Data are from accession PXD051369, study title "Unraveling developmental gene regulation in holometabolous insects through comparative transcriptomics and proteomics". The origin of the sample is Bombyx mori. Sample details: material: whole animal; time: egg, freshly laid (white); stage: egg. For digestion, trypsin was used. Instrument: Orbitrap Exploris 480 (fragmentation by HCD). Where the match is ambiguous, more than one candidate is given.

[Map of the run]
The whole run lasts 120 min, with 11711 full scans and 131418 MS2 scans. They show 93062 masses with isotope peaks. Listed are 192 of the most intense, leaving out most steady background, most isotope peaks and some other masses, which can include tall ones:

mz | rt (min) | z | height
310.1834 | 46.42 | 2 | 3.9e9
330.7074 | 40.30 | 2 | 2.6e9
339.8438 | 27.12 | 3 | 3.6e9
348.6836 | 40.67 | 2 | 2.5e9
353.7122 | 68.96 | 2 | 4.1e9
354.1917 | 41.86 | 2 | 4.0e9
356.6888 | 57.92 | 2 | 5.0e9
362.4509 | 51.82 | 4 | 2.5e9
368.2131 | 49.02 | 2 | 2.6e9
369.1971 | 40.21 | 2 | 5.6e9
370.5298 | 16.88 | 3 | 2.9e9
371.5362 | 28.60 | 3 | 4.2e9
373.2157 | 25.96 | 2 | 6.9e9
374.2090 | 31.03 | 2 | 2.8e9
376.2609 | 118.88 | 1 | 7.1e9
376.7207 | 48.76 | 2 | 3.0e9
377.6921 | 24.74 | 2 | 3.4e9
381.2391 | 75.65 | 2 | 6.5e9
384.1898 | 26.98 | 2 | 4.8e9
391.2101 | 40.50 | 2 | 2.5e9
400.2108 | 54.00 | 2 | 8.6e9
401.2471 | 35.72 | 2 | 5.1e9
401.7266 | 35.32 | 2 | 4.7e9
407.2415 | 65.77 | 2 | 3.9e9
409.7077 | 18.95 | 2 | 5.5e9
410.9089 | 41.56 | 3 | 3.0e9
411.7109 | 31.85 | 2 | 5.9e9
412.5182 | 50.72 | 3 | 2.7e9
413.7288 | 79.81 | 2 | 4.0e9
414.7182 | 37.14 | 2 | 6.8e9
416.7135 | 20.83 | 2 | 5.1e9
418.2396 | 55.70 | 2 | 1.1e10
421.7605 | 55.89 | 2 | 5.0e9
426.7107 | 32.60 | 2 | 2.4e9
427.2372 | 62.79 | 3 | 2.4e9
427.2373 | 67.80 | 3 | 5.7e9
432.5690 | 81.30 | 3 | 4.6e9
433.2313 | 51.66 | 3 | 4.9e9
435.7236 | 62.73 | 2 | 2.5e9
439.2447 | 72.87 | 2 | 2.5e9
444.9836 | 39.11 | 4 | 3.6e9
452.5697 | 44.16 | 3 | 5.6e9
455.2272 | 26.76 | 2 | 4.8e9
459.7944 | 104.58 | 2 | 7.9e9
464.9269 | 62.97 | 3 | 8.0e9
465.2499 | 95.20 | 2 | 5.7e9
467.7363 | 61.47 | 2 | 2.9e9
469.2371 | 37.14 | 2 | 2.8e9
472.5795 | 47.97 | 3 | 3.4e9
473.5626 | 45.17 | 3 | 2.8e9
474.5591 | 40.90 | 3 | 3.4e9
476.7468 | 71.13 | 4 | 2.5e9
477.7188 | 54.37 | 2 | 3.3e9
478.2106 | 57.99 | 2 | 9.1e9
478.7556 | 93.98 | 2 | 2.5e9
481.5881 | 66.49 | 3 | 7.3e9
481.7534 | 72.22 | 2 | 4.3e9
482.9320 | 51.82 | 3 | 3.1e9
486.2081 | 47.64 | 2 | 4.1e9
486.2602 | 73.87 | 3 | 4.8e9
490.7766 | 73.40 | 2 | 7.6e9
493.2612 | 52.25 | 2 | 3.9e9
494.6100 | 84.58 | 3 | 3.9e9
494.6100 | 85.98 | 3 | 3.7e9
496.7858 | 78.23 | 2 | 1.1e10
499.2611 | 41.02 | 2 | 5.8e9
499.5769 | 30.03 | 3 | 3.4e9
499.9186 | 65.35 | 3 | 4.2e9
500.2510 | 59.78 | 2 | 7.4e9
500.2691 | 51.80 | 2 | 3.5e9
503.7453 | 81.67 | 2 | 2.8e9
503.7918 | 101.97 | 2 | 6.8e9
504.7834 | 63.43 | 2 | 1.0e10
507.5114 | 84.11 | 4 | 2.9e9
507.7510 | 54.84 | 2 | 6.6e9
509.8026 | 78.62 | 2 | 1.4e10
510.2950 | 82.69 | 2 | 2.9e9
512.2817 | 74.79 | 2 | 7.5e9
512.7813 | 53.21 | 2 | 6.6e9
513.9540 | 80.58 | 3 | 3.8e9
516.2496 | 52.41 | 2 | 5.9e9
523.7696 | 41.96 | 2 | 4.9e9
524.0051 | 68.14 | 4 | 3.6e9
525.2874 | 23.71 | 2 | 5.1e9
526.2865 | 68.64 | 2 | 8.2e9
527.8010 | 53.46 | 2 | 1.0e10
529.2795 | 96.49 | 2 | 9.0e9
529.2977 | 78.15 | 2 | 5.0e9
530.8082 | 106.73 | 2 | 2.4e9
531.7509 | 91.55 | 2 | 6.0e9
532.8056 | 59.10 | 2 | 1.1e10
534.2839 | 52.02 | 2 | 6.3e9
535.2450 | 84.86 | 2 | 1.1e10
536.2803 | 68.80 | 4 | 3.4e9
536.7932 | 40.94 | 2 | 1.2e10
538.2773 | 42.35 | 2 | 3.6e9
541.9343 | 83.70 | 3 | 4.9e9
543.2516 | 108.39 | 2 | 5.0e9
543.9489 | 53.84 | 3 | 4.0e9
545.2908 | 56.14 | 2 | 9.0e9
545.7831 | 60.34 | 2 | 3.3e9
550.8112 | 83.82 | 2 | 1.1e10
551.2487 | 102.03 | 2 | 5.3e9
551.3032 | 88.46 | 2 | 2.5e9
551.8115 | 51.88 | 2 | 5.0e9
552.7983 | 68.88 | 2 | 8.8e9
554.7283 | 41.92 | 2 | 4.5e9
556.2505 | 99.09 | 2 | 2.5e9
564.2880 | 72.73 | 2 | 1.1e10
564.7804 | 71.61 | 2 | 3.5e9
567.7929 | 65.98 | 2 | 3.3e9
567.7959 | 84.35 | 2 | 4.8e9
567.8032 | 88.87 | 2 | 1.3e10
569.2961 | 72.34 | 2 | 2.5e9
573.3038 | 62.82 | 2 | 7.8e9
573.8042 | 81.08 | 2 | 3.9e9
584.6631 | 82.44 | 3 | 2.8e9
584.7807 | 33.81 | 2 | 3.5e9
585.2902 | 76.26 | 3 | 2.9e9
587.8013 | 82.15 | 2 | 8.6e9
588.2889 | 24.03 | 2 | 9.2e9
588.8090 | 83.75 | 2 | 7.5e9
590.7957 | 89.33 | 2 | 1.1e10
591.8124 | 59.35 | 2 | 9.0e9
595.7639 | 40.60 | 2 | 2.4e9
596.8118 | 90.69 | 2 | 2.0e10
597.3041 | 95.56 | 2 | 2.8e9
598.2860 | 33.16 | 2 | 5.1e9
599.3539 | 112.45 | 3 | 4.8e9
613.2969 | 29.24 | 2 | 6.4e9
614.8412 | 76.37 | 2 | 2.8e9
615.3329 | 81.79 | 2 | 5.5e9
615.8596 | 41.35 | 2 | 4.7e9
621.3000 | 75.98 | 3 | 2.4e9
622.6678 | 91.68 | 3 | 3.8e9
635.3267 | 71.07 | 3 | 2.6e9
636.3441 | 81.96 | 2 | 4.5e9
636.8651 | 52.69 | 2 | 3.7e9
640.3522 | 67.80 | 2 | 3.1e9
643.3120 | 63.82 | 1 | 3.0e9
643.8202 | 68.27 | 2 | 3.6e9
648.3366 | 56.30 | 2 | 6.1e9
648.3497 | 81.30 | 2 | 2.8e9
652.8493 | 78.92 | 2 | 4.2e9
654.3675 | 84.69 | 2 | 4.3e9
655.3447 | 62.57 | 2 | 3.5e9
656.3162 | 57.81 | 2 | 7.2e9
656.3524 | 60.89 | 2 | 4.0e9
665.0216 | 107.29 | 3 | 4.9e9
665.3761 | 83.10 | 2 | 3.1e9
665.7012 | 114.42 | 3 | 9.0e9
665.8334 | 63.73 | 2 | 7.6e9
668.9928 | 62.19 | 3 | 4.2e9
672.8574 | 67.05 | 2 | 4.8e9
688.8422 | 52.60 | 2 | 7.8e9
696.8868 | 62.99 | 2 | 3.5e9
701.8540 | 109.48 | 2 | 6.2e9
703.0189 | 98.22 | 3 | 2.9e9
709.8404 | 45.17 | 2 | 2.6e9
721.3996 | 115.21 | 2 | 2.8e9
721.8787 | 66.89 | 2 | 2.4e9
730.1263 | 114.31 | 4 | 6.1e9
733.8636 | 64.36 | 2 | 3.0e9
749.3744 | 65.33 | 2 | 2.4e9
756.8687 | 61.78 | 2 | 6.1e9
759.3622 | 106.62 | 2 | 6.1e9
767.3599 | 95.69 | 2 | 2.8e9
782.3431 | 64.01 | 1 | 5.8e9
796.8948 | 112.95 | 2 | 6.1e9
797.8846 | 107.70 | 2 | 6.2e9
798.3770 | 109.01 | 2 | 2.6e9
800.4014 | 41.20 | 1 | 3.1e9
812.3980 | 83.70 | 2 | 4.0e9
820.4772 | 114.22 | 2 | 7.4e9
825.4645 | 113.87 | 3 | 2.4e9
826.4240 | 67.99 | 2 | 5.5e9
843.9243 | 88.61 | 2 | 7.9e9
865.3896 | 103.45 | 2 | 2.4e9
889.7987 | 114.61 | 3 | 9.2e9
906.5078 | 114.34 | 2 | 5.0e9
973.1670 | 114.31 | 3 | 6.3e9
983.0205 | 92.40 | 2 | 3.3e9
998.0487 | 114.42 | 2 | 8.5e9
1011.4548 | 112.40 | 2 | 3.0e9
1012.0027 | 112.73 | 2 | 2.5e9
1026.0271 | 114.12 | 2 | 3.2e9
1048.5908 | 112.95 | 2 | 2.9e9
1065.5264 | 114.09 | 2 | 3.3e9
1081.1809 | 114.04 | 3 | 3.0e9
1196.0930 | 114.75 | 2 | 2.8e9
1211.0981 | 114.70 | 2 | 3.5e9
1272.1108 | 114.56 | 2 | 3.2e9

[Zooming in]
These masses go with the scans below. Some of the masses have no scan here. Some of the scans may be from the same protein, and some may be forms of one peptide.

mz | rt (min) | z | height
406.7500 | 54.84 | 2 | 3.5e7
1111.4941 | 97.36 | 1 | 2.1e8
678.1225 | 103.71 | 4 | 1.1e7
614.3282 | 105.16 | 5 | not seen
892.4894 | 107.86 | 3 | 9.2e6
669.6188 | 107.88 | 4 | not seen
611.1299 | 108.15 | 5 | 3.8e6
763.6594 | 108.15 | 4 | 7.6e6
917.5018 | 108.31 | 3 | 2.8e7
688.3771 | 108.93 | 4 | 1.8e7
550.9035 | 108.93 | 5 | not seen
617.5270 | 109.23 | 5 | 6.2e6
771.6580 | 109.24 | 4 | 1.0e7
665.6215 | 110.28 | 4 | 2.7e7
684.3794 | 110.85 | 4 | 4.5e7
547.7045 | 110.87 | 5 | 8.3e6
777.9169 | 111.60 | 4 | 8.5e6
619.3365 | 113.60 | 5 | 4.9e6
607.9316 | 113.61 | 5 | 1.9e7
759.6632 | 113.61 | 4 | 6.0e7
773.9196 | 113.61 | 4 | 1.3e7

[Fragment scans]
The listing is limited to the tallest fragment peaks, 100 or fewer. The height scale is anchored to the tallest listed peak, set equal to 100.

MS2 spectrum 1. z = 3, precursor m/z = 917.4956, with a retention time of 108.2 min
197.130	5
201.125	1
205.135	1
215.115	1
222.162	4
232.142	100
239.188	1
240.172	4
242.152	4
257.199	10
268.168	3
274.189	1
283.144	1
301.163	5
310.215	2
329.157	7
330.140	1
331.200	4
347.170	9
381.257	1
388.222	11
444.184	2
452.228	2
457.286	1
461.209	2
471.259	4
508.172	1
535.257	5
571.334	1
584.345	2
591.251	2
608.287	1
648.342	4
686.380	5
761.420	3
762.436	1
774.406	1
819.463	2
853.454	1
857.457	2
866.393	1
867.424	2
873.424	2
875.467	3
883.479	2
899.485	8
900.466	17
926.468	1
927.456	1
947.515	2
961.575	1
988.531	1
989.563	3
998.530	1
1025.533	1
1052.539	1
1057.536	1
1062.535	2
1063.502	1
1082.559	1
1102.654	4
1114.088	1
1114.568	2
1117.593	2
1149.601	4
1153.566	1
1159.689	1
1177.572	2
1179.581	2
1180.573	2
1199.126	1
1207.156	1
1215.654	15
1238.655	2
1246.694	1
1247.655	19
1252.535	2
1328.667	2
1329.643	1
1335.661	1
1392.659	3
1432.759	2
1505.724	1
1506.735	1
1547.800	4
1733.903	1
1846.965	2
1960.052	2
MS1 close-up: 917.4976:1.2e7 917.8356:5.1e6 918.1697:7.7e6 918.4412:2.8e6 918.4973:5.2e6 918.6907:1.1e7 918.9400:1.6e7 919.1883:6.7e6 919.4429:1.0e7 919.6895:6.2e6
Proposed sequence: KKPVALLMH(cam)GLLGSADDWLLM(ox)GPSK, 0.30; else KKPVALLM(cam)HGLLGSADDWLLM(ox)GPSK, 0.10; else another sequence or form, 0.60
From: Egg-specific protein (693022, Q17219), if the peptide is right
Identified fragments, taking the likeliest candidate:
331.200  y3
388.222  y4
535.257  y5
648.342  y6
761.420  y7
947.515  y8
1062.535  y9
1177.572  y10
1392.659  y13
1505.724  y14
1057.536  y19^2
1114.088  y20^2
1149.601  y21^2
1199.126  y22^2
1247.655  y23^2
257.199  b2
471.259  y5-64
584.345  y6-64
1328.667  y13-64
926.468  y17-18^2
1025.533  y19-64^2
1117.593  y21-64^2
1215.654  y23-64^2
1238.655  y23-18^2
239.188  b2-18
240.172  b2-17
310.215  b6-18^2
268.168  internal PVA
1506.735  y14 13C

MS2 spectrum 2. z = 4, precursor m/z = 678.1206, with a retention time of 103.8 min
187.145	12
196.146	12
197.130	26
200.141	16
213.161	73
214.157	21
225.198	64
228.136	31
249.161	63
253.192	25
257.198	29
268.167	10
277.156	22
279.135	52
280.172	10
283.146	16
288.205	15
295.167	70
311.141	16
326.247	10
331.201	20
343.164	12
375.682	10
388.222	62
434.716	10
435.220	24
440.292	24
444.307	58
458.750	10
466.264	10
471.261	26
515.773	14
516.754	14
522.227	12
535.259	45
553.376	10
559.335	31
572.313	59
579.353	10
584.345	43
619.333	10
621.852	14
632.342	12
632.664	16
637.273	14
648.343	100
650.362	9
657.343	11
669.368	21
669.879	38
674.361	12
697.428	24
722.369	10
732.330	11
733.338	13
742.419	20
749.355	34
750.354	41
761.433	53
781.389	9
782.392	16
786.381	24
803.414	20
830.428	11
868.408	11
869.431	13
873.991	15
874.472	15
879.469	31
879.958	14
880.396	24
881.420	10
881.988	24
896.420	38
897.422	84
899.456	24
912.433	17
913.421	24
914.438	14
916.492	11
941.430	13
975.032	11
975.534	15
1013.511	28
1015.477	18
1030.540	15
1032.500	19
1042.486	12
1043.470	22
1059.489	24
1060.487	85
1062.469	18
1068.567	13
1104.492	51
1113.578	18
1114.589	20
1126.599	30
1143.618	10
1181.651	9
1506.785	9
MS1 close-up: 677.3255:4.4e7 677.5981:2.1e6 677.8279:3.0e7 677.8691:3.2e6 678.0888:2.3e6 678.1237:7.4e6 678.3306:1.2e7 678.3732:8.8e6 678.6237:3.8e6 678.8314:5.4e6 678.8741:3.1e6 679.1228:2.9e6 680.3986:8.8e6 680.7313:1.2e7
Proposed sequence: KKPVALLM(ox)HGLLGSADDWLLM(ox)GPSK, 0.30; else KKPVALLMHGLLGSADDW(ox)LLM(ox)GPSK, 0.05; else another sequence or form, 0.65
From: Egg-specific protein (693022, Q17219), if the peptide is right
Identified fragments, taking the likeliest candidate:
331.201  y3
388.222  y4
535.259  y5
648.343  y6
761.433  y7
257.198  b2
881.988  b17^2
975.032  b18^2
471.261  y5-64
584.345  y6-64
697.428  y7-64
975.534  b18^2 13C

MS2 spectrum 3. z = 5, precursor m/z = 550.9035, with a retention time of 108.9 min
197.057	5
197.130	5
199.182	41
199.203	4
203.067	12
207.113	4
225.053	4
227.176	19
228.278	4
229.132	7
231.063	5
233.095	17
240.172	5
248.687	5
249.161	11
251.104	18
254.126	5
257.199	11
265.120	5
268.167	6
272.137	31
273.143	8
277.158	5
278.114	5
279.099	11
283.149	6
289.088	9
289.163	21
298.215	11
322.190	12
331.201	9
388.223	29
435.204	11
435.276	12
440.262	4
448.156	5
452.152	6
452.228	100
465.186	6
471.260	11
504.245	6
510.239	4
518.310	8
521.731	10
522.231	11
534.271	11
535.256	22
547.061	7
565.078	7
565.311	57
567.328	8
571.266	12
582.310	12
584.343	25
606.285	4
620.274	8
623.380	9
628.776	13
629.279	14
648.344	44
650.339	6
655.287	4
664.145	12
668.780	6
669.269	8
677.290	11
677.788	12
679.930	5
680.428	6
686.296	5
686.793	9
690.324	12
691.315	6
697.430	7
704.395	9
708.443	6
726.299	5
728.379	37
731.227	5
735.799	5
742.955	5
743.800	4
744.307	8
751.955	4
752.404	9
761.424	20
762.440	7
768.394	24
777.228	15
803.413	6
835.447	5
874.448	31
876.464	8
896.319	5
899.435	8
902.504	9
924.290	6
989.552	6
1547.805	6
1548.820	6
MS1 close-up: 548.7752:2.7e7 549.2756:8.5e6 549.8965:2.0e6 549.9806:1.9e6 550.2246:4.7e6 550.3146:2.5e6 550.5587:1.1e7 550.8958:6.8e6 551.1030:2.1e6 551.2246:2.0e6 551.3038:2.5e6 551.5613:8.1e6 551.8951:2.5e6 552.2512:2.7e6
Proposed sequence: KKPVALLMH(cam)GLLGSADDWLLM(ox)GPSK, 0.30; else KKPVALLM(cam)HGLLGSADDWLLM(ox)GPSK, 0.10; else another sequence or form, 0.60
From: Egg-specific protein (693022, Q17219), if the peptide is right
Identified fragments, taking the likeliest candidate:
331.201  y3
388.223  y4
535.256  y5
648.344  y6
761.424  y7
257.199  b2
623.380  b11^2
679.930  b12^2
708.443  b13^2
751.955  b14^2
902.504  b17^2
471.260  y5-64
584.343  y6-64
697.430  y7-64
240.172  b2-17
742.955  b14-18^2
680.428  b12^2 13C

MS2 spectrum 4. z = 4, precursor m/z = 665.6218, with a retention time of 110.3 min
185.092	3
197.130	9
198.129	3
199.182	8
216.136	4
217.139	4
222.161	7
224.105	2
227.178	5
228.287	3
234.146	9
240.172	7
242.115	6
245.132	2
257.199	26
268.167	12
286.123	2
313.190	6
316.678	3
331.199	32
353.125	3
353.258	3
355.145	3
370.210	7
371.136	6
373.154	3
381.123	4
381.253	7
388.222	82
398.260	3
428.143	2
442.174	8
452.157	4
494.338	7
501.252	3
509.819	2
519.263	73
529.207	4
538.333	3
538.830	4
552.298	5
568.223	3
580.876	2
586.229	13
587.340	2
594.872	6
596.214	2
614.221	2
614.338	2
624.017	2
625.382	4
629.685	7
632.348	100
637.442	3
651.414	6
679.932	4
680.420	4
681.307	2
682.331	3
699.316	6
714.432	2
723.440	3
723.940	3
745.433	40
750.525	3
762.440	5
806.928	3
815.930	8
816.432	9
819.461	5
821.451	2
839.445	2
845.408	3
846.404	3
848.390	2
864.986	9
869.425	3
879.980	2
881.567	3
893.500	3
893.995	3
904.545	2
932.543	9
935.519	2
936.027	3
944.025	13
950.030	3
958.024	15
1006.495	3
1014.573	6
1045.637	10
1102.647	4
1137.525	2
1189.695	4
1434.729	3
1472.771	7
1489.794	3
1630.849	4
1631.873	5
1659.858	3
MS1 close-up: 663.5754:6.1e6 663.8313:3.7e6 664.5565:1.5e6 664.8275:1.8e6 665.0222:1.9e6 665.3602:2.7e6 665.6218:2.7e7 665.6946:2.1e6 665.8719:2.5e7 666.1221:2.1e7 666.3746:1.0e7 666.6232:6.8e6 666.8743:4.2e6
Proposed sequence: KKPVALLMHGLLGSAD(-h2o)DWLLMGPSK, 0.35; else KKPVALLMHGLLGSADD(-h2o)WLLMGPSK, 0.35; else KKPVALLMHGLLGS(-h2o)ADDWLLMGPSK, 0.15
From: Egg-specific protein (693022, Q17219)
Identified fragments, taking the likeliest candidate:
234.146  y2
331.199  y3
388.222  y4
519.263  y5
632.348  y6
316.678  y6^2
745.433  y7
257.199  b2
637.442  b6
750.525  b7
881.567  b8
509.819  b9^2
538.333  b10^2
594.872  b11^2
651.414  b12^2
679.932  b13^2
723.440  b14^2
864.986  b17^2
958.024  b18^2
1014.573  b19^2
216.136  y2-18
313.190  y3-18
370.210  y4-18
501.252  y5-18
614.338  y6-18
240.172  b2-17
714.432  b14-18^2
185.092  internal PS
197.130  internal PV
199.182  internal LL-28
217.139  internal LM-28
224.105  internal GPS-18
227.178  internal LL
242.115  internal GPS
245.132  internal LM
268.167  internal PVA
286.123  internal MGP
373.154  internal MGPS
381.253  internal PVAL
494.338  internal PVALL
625.382  internal PVALLM
538.830  b10^2 13C
723.940  b14^2 13C

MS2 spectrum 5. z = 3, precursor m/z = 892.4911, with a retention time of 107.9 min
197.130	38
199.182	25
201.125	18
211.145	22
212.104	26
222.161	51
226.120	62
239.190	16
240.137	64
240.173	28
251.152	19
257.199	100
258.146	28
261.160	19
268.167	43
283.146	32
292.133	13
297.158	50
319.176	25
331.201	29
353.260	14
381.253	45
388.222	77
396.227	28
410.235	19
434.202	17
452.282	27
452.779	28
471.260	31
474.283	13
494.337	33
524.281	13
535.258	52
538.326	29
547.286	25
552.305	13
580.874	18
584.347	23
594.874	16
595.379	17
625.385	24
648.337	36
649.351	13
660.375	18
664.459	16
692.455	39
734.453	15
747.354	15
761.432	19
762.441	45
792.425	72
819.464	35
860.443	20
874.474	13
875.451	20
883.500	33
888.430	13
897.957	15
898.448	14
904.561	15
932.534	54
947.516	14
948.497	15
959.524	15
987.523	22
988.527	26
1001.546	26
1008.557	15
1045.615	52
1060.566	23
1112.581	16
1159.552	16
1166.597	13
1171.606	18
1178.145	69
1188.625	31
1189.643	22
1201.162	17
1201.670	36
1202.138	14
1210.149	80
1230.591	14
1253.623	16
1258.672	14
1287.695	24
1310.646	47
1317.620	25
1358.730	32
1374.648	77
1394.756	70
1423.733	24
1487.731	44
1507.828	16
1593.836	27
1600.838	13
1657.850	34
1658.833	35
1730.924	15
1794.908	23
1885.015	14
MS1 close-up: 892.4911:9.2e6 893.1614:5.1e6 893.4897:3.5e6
Proposed sequence: KKPVALLMHGLLGSAD(-h2o)DWLLM(ox)GPSK, 0.45; else KKPVALLMHGLLGSADD(-h2o)WLLM(ox)GPSK, 0.45
From: Egg-specific protein (693022, Q17219)
Identified fragments, taking the likeliest candidate:
331.201  y3
388.222  y4
535.258  y5
648.337  y6
761.432  y7
947.516  y8
1159.552  y10
1230.591  y11
1317.620  y12
1374.648  y13
1487.731  y14
1600.838  y15
1657.850  y16
1794.908  y17
897.957  y17^2
1210.149  y23^2
257.199  b2
538.326  b10^2
594.874  b11^2
471.260  y5-64
584.347  y6-64
1166.597  y11-64
1253.623  y12-64
1310.646  y13-64
1423.733  y14-64
1593.836  y16-64
1178.145  y23-64^2
239.190  b2-18
240.173  b2-17
240.137  internal LGS-18
258.146  internal LGS
268.167  internal PVA
381.253  internal PVAL
494.337  internal PVALL
595.379  b11^2 13C

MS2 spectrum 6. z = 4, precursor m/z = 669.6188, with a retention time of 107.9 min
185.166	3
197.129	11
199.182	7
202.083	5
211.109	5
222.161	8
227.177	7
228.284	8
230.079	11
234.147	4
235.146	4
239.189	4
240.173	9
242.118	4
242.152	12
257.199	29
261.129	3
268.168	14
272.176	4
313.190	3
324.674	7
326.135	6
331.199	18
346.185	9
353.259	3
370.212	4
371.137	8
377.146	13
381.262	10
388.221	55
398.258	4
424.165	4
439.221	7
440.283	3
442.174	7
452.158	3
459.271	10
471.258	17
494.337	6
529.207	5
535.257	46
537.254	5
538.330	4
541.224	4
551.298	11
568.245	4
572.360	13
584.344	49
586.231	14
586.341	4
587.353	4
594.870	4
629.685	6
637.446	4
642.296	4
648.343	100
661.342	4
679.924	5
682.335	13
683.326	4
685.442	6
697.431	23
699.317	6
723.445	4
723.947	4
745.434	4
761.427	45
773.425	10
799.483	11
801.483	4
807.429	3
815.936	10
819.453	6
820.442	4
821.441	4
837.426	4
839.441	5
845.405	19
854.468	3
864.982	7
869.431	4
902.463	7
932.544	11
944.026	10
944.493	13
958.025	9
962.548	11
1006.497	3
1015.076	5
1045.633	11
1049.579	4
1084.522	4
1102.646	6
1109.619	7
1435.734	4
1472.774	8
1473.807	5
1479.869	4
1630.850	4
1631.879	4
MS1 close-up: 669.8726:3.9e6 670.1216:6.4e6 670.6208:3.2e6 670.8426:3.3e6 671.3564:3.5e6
Proposed sequence: KKPVALLMHGLLGSAD(-h2o)DWLLM(ox)GPSK, 0.40; else KKPVALLMHGLLGSADD(-h2o)WLLM(ox)GPSK, 0.40; else another sequence or form, 0.20
From: Egg-specific protein (693022, Q17219)
Identified fragments, taking the likeliest candidate:
234.147  y2
331.199  y3
388.221  y4
535.257  y5
648.343  y6
324.674  y6^2
761.427  y7
257.199  b2
637.446  b6
538.330  b10^2
594.870  b11^2
679.924  b13^2
723.445  b14^2
864.982  b17^2
958.025  b18^2
313.190  y3-18
370.212  y4-18
471.258  y5-64
584.344  y6-64
697.431  y7-64
239.189  b2-18
240.173  b2-17
268.168  internal PVA
494.337  internal PVALL
723.947  b14^2 13C

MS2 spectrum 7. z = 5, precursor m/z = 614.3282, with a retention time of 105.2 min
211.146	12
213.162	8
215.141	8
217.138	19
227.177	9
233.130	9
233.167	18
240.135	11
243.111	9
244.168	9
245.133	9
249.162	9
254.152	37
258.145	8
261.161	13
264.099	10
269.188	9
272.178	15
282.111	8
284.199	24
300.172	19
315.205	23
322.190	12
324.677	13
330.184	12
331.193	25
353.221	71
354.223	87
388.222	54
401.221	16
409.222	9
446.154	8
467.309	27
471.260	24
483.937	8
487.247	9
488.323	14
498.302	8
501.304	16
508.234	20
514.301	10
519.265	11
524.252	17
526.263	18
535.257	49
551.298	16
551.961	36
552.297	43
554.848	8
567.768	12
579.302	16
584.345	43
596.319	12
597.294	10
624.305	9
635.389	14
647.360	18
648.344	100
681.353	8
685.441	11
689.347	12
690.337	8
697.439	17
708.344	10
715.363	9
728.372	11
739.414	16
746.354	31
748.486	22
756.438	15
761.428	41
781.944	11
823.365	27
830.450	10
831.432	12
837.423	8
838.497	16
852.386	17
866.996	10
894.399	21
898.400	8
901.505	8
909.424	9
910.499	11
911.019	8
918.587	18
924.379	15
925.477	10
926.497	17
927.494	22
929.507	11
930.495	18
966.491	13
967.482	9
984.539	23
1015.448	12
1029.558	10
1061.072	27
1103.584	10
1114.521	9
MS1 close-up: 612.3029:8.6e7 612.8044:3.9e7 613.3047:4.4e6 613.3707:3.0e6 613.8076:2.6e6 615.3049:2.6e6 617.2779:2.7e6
Proposed sequence: DDKKKPVALLM(ox)HGLLGSADDWLLM(ox)GPSK, 0.99
From: Egg-specific protein (693022, Q17219)
Identified fragments:
331.193  y3
388.222  y4
535.257  y5
648.344  y6
324.677  y6^2
761.428  y7
487.247  b4
498.302  b9^2
554.848  b10^2
483.937  b13^3
781.944  b14^2
838.497  b15^2
866.996  b16^2
910.499  b17^2
1061.072  b20^2
471.260  y5-64
584.345  y6-64
929.507  y8-18
930.495  y8-17
901.505  b17-18^2
240.135  internal LGS-18
258.145  internal LGS
284.199  internal VAL
Apparently also in the isolation window: YLEQFGVIADEATTMR, 3+, precursor 615.30. Ions: y6 708.344, y7 823.365, b7 837.423, y8 894.399

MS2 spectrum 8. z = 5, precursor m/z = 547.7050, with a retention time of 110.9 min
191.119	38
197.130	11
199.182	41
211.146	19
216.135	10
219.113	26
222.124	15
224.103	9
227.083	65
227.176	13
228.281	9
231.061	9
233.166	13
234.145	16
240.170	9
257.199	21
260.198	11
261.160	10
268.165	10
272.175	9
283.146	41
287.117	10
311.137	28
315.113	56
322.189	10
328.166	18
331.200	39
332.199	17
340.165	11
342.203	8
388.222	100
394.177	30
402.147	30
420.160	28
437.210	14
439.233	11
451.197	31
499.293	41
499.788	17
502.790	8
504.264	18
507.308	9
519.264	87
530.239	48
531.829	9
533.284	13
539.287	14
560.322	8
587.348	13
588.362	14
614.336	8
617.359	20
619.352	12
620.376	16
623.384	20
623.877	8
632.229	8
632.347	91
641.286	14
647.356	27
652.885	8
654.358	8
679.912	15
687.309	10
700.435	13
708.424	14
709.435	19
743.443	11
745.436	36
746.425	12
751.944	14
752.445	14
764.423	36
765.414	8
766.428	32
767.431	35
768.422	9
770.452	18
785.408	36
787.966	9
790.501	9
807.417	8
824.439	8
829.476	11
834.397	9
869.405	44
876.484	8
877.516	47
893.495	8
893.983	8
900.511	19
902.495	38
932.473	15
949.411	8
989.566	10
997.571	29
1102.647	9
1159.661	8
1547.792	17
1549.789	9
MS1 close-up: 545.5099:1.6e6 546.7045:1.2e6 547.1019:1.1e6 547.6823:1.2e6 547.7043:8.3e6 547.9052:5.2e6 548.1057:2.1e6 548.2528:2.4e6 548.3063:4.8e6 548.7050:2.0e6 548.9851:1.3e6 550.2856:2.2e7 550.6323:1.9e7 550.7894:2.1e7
Proposed sequence: KKPVALLMH(cam)GLLGSADDWLLMGPSK, 0.50; else KKPVALLM(cam)HGLLGSADDWLLMGPSK, 0.20; else another sequence or form, 0.30
From: Egg-specific protein (693022, Q17219), if the peptide is right
Identified fragments, taking the likeliest candidate:
234.145  y2
331.200  y3
388.222  y4
519.264  y5
632.347  y6
745.436  y7
257.199  b2
623.384  b11^2
679.912  b12^2
708.424  b13^2
751.944  b14^2
902.495  b17^2
216.135  y2-18
614.336  y6-18
240.170  b2-17
743.443  b14-17^2
893.495  b17-18^2
893.983  b17-17^2
268.165  internal PVA
752.445  b14^2 13C

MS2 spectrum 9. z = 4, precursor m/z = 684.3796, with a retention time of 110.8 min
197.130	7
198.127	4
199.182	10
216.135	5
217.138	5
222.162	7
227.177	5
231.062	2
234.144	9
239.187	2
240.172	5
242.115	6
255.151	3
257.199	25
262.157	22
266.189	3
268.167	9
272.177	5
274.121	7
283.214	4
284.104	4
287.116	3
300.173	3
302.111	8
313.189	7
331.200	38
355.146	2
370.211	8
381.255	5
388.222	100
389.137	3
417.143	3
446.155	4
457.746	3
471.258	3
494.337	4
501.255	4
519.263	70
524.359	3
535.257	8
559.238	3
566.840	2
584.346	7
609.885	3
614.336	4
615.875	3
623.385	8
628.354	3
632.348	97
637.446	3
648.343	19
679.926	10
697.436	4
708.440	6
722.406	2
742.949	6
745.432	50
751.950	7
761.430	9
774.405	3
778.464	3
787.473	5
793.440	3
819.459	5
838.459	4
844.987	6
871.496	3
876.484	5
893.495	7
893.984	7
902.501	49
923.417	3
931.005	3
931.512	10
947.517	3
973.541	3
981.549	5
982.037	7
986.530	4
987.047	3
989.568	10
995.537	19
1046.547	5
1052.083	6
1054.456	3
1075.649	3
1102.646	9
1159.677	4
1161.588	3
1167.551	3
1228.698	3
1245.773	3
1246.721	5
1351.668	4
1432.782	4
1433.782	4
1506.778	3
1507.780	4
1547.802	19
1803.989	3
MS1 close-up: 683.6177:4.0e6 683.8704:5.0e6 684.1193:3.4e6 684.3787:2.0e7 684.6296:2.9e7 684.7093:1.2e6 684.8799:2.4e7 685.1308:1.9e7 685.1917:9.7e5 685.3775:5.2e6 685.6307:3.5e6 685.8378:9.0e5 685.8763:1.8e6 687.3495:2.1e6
Proposed sequence: KKPVALLMH(cam)GLLGSADDWLLMGPSK, 0.60; else KKPVALLM(cam)HGLLGSADDWLLMGPSK, 0.15; else another sequence or form, 0.25
From: Egg-specific protein (693022, Q17219), if the peptide is right
Identified fragments, taking the likeliest candidate:
234.144  y2
331.200  y3
388.222  y4
519.263  y5
632.348  y6
745.432  y7
931.512  y8
1046.547  y9
257.199  b2
524.359  b5
637.446  b6
1075.649  b9
566.840  b10^2
623.385  b11^2
679.926  b12^2
708.440  b13^2
751.950  b14^2
787.473  b15^2
844.987  b16^2
1803.989  b17
902.501  b17^2
995.537  b18^2
1052.083  b19^2
216.135  y2-18
313.189  y3-18
370.211  y4-18
501.255  y5-18
614.336  y6-18
457.746  y8-17^2
239.187  b2-18
240.172  b2-17
742.949  b14-18^2
778.464  b15-18^2
893.495  b17-18^2
893.984  b17-17^2
986.530  b18-18^2
197.130  internal PV
199.182  internal LL-28
227.177  internal LL
231.062  internal DD
242.115  internal GPS
268.167  internal PVA
272.177  internal WL-28
300.173  internal WL
381.255  internal PVAL
417.143  internal DDW
494.337  internal PVALL

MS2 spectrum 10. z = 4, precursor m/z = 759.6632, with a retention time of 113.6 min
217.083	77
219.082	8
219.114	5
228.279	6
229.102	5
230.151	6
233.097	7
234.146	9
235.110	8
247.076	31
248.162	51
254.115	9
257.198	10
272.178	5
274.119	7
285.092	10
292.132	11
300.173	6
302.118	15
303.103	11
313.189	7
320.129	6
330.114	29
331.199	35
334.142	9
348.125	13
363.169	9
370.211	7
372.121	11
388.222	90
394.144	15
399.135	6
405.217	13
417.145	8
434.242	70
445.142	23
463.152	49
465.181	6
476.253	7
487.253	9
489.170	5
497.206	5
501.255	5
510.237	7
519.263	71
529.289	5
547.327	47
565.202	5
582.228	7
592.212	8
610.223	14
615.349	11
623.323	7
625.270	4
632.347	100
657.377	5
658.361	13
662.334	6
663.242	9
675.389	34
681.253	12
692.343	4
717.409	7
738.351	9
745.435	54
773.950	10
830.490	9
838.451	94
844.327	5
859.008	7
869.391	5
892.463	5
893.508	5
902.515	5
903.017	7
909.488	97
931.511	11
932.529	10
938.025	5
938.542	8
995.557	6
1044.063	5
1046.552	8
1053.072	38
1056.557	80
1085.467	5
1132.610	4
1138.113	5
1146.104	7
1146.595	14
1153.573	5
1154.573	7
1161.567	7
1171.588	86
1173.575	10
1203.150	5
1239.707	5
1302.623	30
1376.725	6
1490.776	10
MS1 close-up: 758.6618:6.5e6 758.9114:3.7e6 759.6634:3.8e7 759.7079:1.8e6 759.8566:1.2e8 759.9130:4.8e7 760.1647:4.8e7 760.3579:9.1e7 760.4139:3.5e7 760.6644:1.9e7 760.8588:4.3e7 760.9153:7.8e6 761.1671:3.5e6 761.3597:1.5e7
Relative to scan 7, the neutral mass is about 31.98 Da lighter. The peaks in common include scan 7's b4, y3 and y4.
Proposed sequence: DDKKKPVALLMHGLLGSADDWLLMGPSK, 0.99
From: Egg-specific protein (693022, Q17219)
Identified fragments:
234.146  y2
331.199  y3
388.222  y4
519.263  y5
632.347  y6
745.435  y7
931.511  y8
1046.552  y9
1161.567  y10
487.253  b4
615.349  b5
1239.707  b11
717.409  b13^2
773.950  b14^2
830.490  b15^2
859.008  b16^2
902.515  b17^2
938.025  b18^2
995.557  b19^2
1053.072  b20^2
1146.104  b21^2
313.189  y3-18
370.211  y4-18
501.255  y5-18
1302.623  y12-17
893.508  b17-18^2
1044.063  b20-18^2
417.145  internal DDW
903.017  b17^2 13C

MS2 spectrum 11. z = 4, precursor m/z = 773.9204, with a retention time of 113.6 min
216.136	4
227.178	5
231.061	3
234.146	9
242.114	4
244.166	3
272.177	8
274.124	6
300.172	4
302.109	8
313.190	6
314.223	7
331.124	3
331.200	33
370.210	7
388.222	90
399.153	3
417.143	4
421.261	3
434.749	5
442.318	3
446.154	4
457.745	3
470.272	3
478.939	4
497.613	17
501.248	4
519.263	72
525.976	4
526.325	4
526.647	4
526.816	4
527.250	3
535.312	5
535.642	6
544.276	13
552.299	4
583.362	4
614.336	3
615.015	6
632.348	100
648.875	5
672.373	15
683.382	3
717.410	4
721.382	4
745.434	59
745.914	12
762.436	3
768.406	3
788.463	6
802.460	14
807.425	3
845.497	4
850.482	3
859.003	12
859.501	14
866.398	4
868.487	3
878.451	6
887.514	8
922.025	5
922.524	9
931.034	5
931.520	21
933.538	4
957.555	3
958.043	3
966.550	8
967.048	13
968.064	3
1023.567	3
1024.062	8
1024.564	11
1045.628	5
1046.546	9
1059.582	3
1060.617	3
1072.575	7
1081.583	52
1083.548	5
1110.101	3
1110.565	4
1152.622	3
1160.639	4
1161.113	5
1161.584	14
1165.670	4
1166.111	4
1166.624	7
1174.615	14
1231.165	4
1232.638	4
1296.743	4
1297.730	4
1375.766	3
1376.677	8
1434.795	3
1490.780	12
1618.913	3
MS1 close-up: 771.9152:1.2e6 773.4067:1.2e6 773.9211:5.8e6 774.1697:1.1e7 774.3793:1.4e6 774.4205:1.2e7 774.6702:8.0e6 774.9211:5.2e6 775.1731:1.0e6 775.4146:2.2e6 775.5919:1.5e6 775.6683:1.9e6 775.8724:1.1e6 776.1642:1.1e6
Proposed sequence: DDK(cam)KKPVALLMHGLLGSADDWLLMGPSK, 0.40; else DDKK(cam)KPVALLMHGLLGSADDWLLMGPSK, 0.25; else another sequence or form, 0.35
From: Egg-specific protein (693022, Q17219), if the peptide is right
Identified fragments, taking the likeliest candidate:
234.146  y2
331.200  y3
388.222  y4
519.263  y5
632.348  y6
745.434  y7
931.520  y8
1046.546  y9
1161.584  y10
1376.677  y13
231.061  b2
544.276  b4
672.373  b5
868.487  b7
434.749  b7^2
470.272  b8^2
526.816  b9^2
583.362  b10^2
1296.743  b11
648.875  b11^2
717.410  b12^2
745.914  b13^2
497.613  b13^3
802.460  b14^2
535.312  b14^3
859.003  b15^2
887.514  b16^2
931.034  b17^2
966.550  b18^2
1024.062  b19^2
1081.583  b20^2
721.382  b20^3
1174.615  b21^2
1231.165  b22^2
216.136  y2-18
313.190  y3-18
370.210  y4-18
501.248  y5-18
614.336  y6-18
457.745  y8-17^2
399.153  b3-17
527.250  b4-17
850.482  b7-18
922.025  b17-18^2
922.524  b17-17^2
957.555  b18-18^2
958.043  b18-17^2
1072.575  b20-18^2
1166.111  b21-17^2
227.178  internal LL
242.114  internal GPS
272.177  internal WL-28
300.172  internal WL
314.223  internal K(cam)K
417.143  internal DDW
421.261  internal HGLL
442.318  internal K(cam)KK
535.642  b14^3 13C
859.501  b15^2 13C
967.048  b18^2 13C
1024.564  b19^2 13C

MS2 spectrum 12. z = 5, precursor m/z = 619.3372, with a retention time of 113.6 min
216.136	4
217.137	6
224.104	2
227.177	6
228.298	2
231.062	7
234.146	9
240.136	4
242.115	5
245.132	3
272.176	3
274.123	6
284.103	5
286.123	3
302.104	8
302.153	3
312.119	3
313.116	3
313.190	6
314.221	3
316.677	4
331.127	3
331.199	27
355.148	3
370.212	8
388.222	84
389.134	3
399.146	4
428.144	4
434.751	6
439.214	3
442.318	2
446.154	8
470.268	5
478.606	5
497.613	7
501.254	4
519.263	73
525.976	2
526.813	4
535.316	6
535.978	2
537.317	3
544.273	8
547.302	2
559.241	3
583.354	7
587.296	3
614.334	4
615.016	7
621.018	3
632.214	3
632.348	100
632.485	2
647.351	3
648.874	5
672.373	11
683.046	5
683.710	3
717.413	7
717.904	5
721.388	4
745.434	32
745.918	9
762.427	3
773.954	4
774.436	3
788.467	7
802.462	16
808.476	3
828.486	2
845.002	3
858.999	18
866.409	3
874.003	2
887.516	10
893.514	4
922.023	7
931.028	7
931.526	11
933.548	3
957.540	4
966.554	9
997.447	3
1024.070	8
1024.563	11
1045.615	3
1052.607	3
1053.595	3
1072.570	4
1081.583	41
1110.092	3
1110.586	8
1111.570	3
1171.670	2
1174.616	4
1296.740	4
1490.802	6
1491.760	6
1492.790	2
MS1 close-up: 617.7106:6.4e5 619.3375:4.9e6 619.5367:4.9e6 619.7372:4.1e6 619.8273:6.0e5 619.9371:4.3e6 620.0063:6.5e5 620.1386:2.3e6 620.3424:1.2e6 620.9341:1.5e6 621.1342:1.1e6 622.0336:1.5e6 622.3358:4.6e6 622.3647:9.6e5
Proposed sequence: DDK(cam)KKPVALLMHGLLGSADDWLLMGPSK, 0.35; else DDKK(cam)KPVALLMHGLLGSADDWLLMGPSK, 0.30; else DDKKK(cam)PVALLMHGLLGSADDWLLMGPSK, 0.05; else another sequence or form, 0.30
From: Egg-specific protein (693022, Q17219), if the peptide is right
Identified fragments, taking the likeliest candidate:
234.146  y2
331.199  y3
388.222  y4
519.263  y5
632.348  y6
316.677  y6^2
745.434  y7
231.062  b2
544.273  b4
672.373  b5
434.751  b7^2
470.268  b8^2
1052.607  b9
526.813  b9^2
583.354  b10^2
1296.740  b11
648.874  b11^2
717.413  b12^2
478.606  b12^3
745.918  b13^2
497.613  b13^3
802.462  b14^2
858.999  b15^2
887.516  b16^2
931.028  b17^2
621.018  b17^3
966.554  b18^2
1024.070  b19^2
683.046  b19^3
1081.583  b20^2
721.388  b20^3
1174.616  b21^2
216.136  y2-18
313.190  y3-18
370.212  y4-18
501.254  y5-18
614.334  y6-18
922.023  b17-18^2
957.540  b18-18^2
1072.570  b20-18^2
217.137  internal LM-28
224.104  internal GPS-18
227.177  internal LL
242.115  internal GPS
245.132  internal LM
286.123  internal MGP
302.153  internal LMG
314.221  internal K(cam)K
331.127  internal GSAD
389.134  internal SADD
439.214  internal LMHG
442.318  internal K(cam)KK
931.526  b17^2 13C
1024.563  b19^2 13C

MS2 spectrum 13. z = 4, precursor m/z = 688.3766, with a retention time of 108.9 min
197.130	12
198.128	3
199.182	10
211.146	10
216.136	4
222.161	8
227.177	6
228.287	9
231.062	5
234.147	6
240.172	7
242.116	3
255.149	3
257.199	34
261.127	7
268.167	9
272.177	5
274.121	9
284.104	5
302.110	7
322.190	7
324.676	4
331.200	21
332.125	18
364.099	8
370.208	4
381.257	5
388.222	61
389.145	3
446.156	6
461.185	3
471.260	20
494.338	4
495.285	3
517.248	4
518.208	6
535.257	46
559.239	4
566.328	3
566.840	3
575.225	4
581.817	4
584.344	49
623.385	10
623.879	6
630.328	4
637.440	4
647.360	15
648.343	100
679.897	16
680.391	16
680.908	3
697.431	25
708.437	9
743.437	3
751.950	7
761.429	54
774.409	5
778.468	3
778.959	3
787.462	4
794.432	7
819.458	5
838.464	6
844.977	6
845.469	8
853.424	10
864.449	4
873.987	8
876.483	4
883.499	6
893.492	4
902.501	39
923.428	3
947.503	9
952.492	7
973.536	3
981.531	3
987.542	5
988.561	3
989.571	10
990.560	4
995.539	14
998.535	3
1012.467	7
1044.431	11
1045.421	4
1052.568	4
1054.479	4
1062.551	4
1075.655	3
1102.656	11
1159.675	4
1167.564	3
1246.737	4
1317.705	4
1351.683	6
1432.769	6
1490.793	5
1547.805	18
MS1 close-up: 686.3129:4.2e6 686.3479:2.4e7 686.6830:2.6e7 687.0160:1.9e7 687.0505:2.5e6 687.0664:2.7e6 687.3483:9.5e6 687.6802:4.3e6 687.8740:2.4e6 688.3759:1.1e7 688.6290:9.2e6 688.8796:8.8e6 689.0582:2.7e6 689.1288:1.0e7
Compared with scan 7, this peptide measures about 317.13 Da lighter. The peaks in common include that scan's y3, y4, y5, y6, y6^2 and y7. Shifted by that mass, divided by the ion's charge: that scan's b14^2 to 623.385 (b11^2 here), b16^2 to 708.437 (b13^2 here), b17^2 to 751.950 (b14^2 here), b20^2 to 902.501 (b17^2 here).
Proposed sequence: KKPVALLMH(cam)GLLGSADDWLLM(ox)GPSK, 0.60; else KKPVALLM(cam)HGLLGSADDWLLM(ox)GPSK, 0.15; else another sequence or form, 0.25
From: Egg-specific protein (693022, Q17219), if the peptide is right
Identified fragments, taking the likeliest candidate:
234.147  y2
331.200  y3
388.222  y4
535.257  y5
648.343  y6
324.676  y6^2
761.429  y7
947.503  y8
1062.551  y9
257.199  b2
637.440  b6
1075.655  b9
566.840  b10^2
623.385  b11^2
708.437  b13^2
751.950  b14^2
787.462  b15^2
844.977  b16^2
902.501  b17^2
995.539  b18^2
216.136  y2-18
370.208  y4-18
471.260  y5-64
517.248  y5-18
584.344  y6-64
630.328  y6-18
697.431  y7-64
998.535  y9-64
240.172  b2-17
743.437  b14-17^2
778.468  b15-18^2
778.959  b15-17^2
893.492  b17-18^2
197.130  internal PV
199.182  internal LL-28
227.177  internal LL
231.062  internal DD
242.116  internal GPS
261.127  internal LM(ox)
268.167  internal PVA
494.338  internal PVALL

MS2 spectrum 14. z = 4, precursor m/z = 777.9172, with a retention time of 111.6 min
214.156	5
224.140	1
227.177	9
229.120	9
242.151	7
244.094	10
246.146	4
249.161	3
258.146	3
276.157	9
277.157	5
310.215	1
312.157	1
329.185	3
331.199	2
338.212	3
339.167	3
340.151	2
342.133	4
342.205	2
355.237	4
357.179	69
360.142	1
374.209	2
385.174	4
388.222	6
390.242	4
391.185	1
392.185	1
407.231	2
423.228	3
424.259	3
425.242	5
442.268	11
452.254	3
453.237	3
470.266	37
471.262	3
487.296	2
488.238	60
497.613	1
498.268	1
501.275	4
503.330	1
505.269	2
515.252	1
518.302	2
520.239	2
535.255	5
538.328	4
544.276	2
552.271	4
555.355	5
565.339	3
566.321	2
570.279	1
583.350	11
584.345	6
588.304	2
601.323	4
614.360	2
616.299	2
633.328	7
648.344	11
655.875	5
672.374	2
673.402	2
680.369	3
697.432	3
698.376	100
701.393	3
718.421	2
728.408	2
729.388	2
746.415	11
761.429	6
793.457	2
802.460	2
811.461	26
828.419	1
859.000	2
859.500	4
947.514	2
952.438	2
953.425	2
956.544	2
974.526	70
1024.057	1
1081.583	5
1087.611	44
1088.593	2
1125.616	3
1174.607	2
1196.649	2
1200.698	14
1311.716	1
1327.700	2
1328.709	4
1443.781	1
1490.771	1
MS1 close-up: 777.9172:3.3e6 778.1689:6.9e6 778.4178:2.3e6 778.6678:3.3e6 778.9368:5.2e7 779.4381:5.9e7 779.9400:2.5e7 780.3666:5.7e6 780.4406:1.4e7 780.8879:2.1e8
Proposed sequence: DDKK(cam)KPVALLMHGLLGSADDWLLM(ox)GPSK, 0.20; else DDK(cam)KKPVALLMHGLLGSADDWLLM(ox)GPSK, 0.15; else another sequence or form, 0.65
From: Egg-specific protein (693022, Q17219), if the peptide is right
Identified fragments, taking the likeliest candidate:
331.199  y3
388.222  y4
535.255  y5
648.344  y6
761.429  y7
947.514  y8
544.276  b4
672.374  b5
470.266  b8^2
583.350  b10^2
497.613  b13^3
802.460  b14^2
859.000  b15^2
1024.057  b19^2
1081.583  b20^2
1174.607  b21^2
471.262  y5-64
584.345  y6-64
697.432  y7-64
616.299  y11-17^2
342.133  b3-17
518.302  b9-17^2
793.457  b14-18^2

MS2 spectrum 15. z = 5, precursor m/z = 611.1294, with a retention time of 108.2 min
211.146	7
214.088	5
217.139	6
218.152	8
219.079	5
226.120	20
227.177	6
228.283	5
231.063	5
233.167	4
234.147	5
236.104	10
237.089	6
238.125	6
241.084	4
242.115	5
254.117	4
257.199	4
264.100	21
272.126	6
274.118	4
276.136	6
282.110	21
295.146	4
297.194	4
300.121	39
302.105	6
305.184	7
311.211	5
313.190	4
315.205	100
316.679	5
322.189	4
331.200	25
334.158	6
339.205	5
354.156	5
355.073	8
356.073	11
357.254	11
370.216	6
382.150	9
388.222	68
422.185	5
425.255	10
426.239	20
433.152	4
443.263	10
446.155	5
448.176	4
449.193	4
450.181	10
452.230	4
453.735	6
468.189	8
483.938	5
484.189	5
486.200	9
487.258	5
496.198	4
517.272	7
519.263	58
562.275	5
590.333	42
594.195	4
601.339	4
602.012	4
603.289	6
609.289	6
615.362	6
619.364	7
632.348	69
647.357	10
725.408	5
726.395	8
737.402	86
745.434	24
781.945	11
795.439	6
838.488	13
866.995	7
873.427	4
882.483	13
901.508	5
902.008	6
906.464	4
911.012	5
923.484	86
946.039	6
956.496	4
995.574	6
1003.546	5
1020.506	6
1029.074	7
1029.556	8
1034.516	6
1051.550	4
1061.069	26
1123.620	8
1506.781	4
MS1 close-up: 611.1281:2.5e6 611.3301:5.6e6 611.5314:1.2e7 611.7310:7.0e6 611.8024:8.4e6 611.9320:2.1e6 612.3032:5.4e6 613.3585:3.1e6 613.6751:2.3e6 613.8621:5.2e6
Compared with scan 7, the neutral mass is about 15.99 Da lighter. Recurring here: that scan's b4, b13^3, b14^2, b15^2, b16^2, b20^2, y3 and y4. Shifted by that mass, divided by the ion's charge: scan 7's y5 to 519.263, y6 to 632.348, y6^2 to 316.679, y7 to 745.434.
Proposed sequence: DDKKKPVALLM(ox)HGLLGSADDWLLMGPSK, 0.99
From: Egg-specific protein (693022, Q17219)
Identified fragments:
234.147  y2
331.200  y3
388.222  y4
519.263  y5
632.348  y6
316.679  y6^2
745.434  y7
231.063  b2
487.258  b4
725.408  b13^2
483.938  b13^3
781.945  b14^2
838.488  b15^2
866.995  b16^2
946.039  b18^2
1003.546  b19^2
1061.069  b20^2
313.190  y3-18
370.216  y4-18
1020.506  y19-17^2
619.364  b11-18^2
901.508  b17-18^2
902.008  b17-17^2
242.115  internal GPS

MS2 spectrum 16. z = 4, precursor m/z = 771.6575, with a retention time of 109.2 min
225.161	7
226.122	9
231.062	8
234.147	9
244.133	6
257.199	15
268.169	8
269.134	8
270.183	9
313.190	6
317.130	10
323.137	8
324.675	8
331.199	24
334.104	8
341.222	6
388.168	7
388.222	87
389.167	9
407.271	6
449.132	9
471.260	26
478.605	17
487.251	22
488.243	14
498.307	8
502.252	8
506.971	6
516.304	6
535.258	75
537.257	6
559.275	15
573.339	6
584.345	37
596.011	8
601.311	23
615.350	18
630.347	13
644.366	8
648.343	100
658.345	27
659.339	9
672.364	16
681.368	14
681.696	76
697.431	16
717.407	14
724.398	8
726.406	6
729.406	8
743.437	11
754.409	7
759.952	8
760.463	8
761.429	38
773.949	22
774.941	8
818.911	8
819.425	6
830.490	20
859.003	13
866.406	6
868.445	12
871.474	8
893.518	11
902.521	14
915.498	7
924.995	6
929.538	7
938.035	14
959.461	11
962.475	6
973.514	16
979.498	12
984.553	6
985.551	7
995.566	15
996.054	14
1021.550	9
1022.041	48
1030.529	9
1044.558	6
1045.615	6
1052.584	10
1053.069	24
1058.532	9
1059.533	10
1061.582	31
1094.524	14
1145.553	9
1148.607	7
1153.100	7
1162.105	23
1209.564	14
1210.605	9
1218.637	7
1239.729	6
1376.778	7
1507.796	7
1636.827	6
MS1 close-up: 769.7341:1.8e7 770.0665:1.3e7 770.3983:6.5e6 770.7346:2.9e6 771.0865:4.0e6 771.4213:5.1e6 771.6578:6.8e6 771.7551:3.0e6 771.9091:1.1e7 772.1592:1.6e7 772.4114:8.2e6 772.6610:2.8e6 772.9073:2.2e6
Compared with scan 7, the neutral mass is about 16.00 Da heavier. Recurring here: scan 7's b4, b9^2, y3, y4, y5, y6, y6^2 and y7.
Proposed sequence: DDKKKPVALLMHGLLGSADDW(diox)LLM(ox)GPSK, 0.90
From: Egg-specific protein (693022, Q17219)
Identified fragments:
234.147  y2
331.199  y3
388.222  y4
535.258  y5
648.343  y6
324.675  y6^2
761.429  y7
979.498  y8
1094.524  y9
1209.564  y10
231.062  b2
487.251  b4
244.133  b4^2
615.350  b5
498.307  b9^2
1239.729  b11
1376.778  b12
717.407  b13^2
478.605  b13^3
773.949  b14^2
516.304  b14^3
830.490  b15^2
859.003  b16^2
902.521  b17^2
938.035  b18^2
995.566  b19^2
1053.069  b20^2
1162.105  b21^2
1218.637  b22^2
313.190  y3-18
471.260  y5-64
584.345  y6-64
697.431  y7-64
915.498  y8-64
962.475  y8-17
1030.529  y9-64
1145.553  y10-64
893.518  b17-18^2
929.538  b18-17^2
1044.558  b20-17^2
1153.100  b21-18^2
257.199  internal KK
268.169  internal PVA
334.104  internal DW(diox)
341.222  internal GLLG
449.132  internal DDW(diox)

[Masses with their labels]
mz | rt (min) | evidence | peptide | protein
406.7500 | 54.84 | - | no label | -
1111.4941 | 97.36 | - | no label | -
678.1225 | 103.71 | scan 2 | KKPVALLM(ox)HGLLGSADDWLLM(ox)GPSK (only a guess) | Egg-specific protein (Q17219), if the peptide is right
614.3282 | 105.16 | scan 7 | DDKKKPVALLM(ox)HGLLGSADDWLLM(ox)GPSK | Egg-specific protein (Q17219)
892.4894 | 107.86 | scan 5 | KKPVALLMHGLLGSAD(-h2o)DWLLM(ox)GPSK (site uncertain) | Egg-specific protein (Q17219)
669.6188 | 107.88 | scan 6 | KKPVALLMHGLLGSAD(-h2o)DWLLM(ox)GPSK (site uncertain) | Egg-specific protein (Q17219)
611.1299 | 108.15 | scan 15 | DDKKKPVALLM(ox)HGLLGSADDWLLMGPSK | Egg-specific protein (Q17219)
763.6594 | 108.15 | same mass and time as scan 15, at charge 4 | DDKKKPVALLM(ox)HGLLGSADDWLLMGPSK | Egg-specific protein (Q17219)
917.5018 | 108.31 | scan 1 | KKPVALLMH(cam)GLLGSADDWLLM(ox)GPSK (only a guess) | Egg-specific protein (Q17219), if the peptide is right
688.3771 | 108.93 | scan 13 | KKPVALLMH(cam)GLLGSADDWLLM(ox)GPSK (uncertain) | Egg-specific protein (Q17219), if the peptide is right
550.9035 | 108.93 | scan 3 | KKPVALLMH(cam)GLLGSADDWLLM(ox)GPSK (only a guess) | Egg-specific protein (Q17219), if the peptide is right
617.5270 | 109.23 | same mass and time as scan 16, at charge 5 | DDKKKPVALLMHGLLGSADDW(diox)LLM(ox)GPSK | Egg-specific protein (Q17219)
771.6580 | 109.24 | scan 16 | DDKKKPVALLMHGLLGSADDW(diox)LLM(ox)GPSK | Egg-specific protein (Q17219)
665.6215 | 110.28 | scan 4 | KKPVALLMHGLLGSAD(-h2o)DWLLMGPSK (site uncertain) | Egg-specific protein (Q17219)
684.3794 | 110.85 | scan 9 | KKPVALLMH(cam)GLLGSADDWLLMGPSK (uncertain) | Egg-specific protein (Q17219), if the peptide is right
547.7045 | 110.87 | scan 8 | KKPVALLMH(cam)GLLGSADDWLLMGPSK (only a guess) | Egg-specific protein (Q17219), if the peptide is right
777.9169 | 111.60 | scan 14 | DDKK(cam)KPVALLMHGLLGSADDWLLM(ox)GPSK (only a guess) | Egg-specific protein (Q17219), if the peptide is right
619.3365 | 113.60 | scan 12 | DDK(cam)KKPVALLMHGLLGSADDWLLMGPSK (only a guess) | Egg-specific protein (Q17219), if the peptide is right
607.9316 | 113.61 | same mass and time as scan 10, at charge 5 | DDKKKPVALLMHGLLGSADDWLLMGPSK | Egg-specific protein (Q17219)
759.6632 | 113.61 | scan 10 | DDKKKPVALLMHGLLGSADDWLLMGPSK | Egg-specific protein (Q17219)
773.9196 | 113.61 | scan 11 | DDK(cam)KKPVALLMHGLLGSADDWLLMGPSK (only a guess) | Egg-specific protein (Q17219), if the peptide is right

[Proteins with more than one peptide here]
- Scans 4, 5, 6, 7, 10, 15 and 16: 2 peptides of Egg-specific protein (693022, Q17219). These scans cover residues 229-256 of its 559 residues. Scans 1, 2, 3, 8, 9, 11, 12, 13 and 14 may belong here too.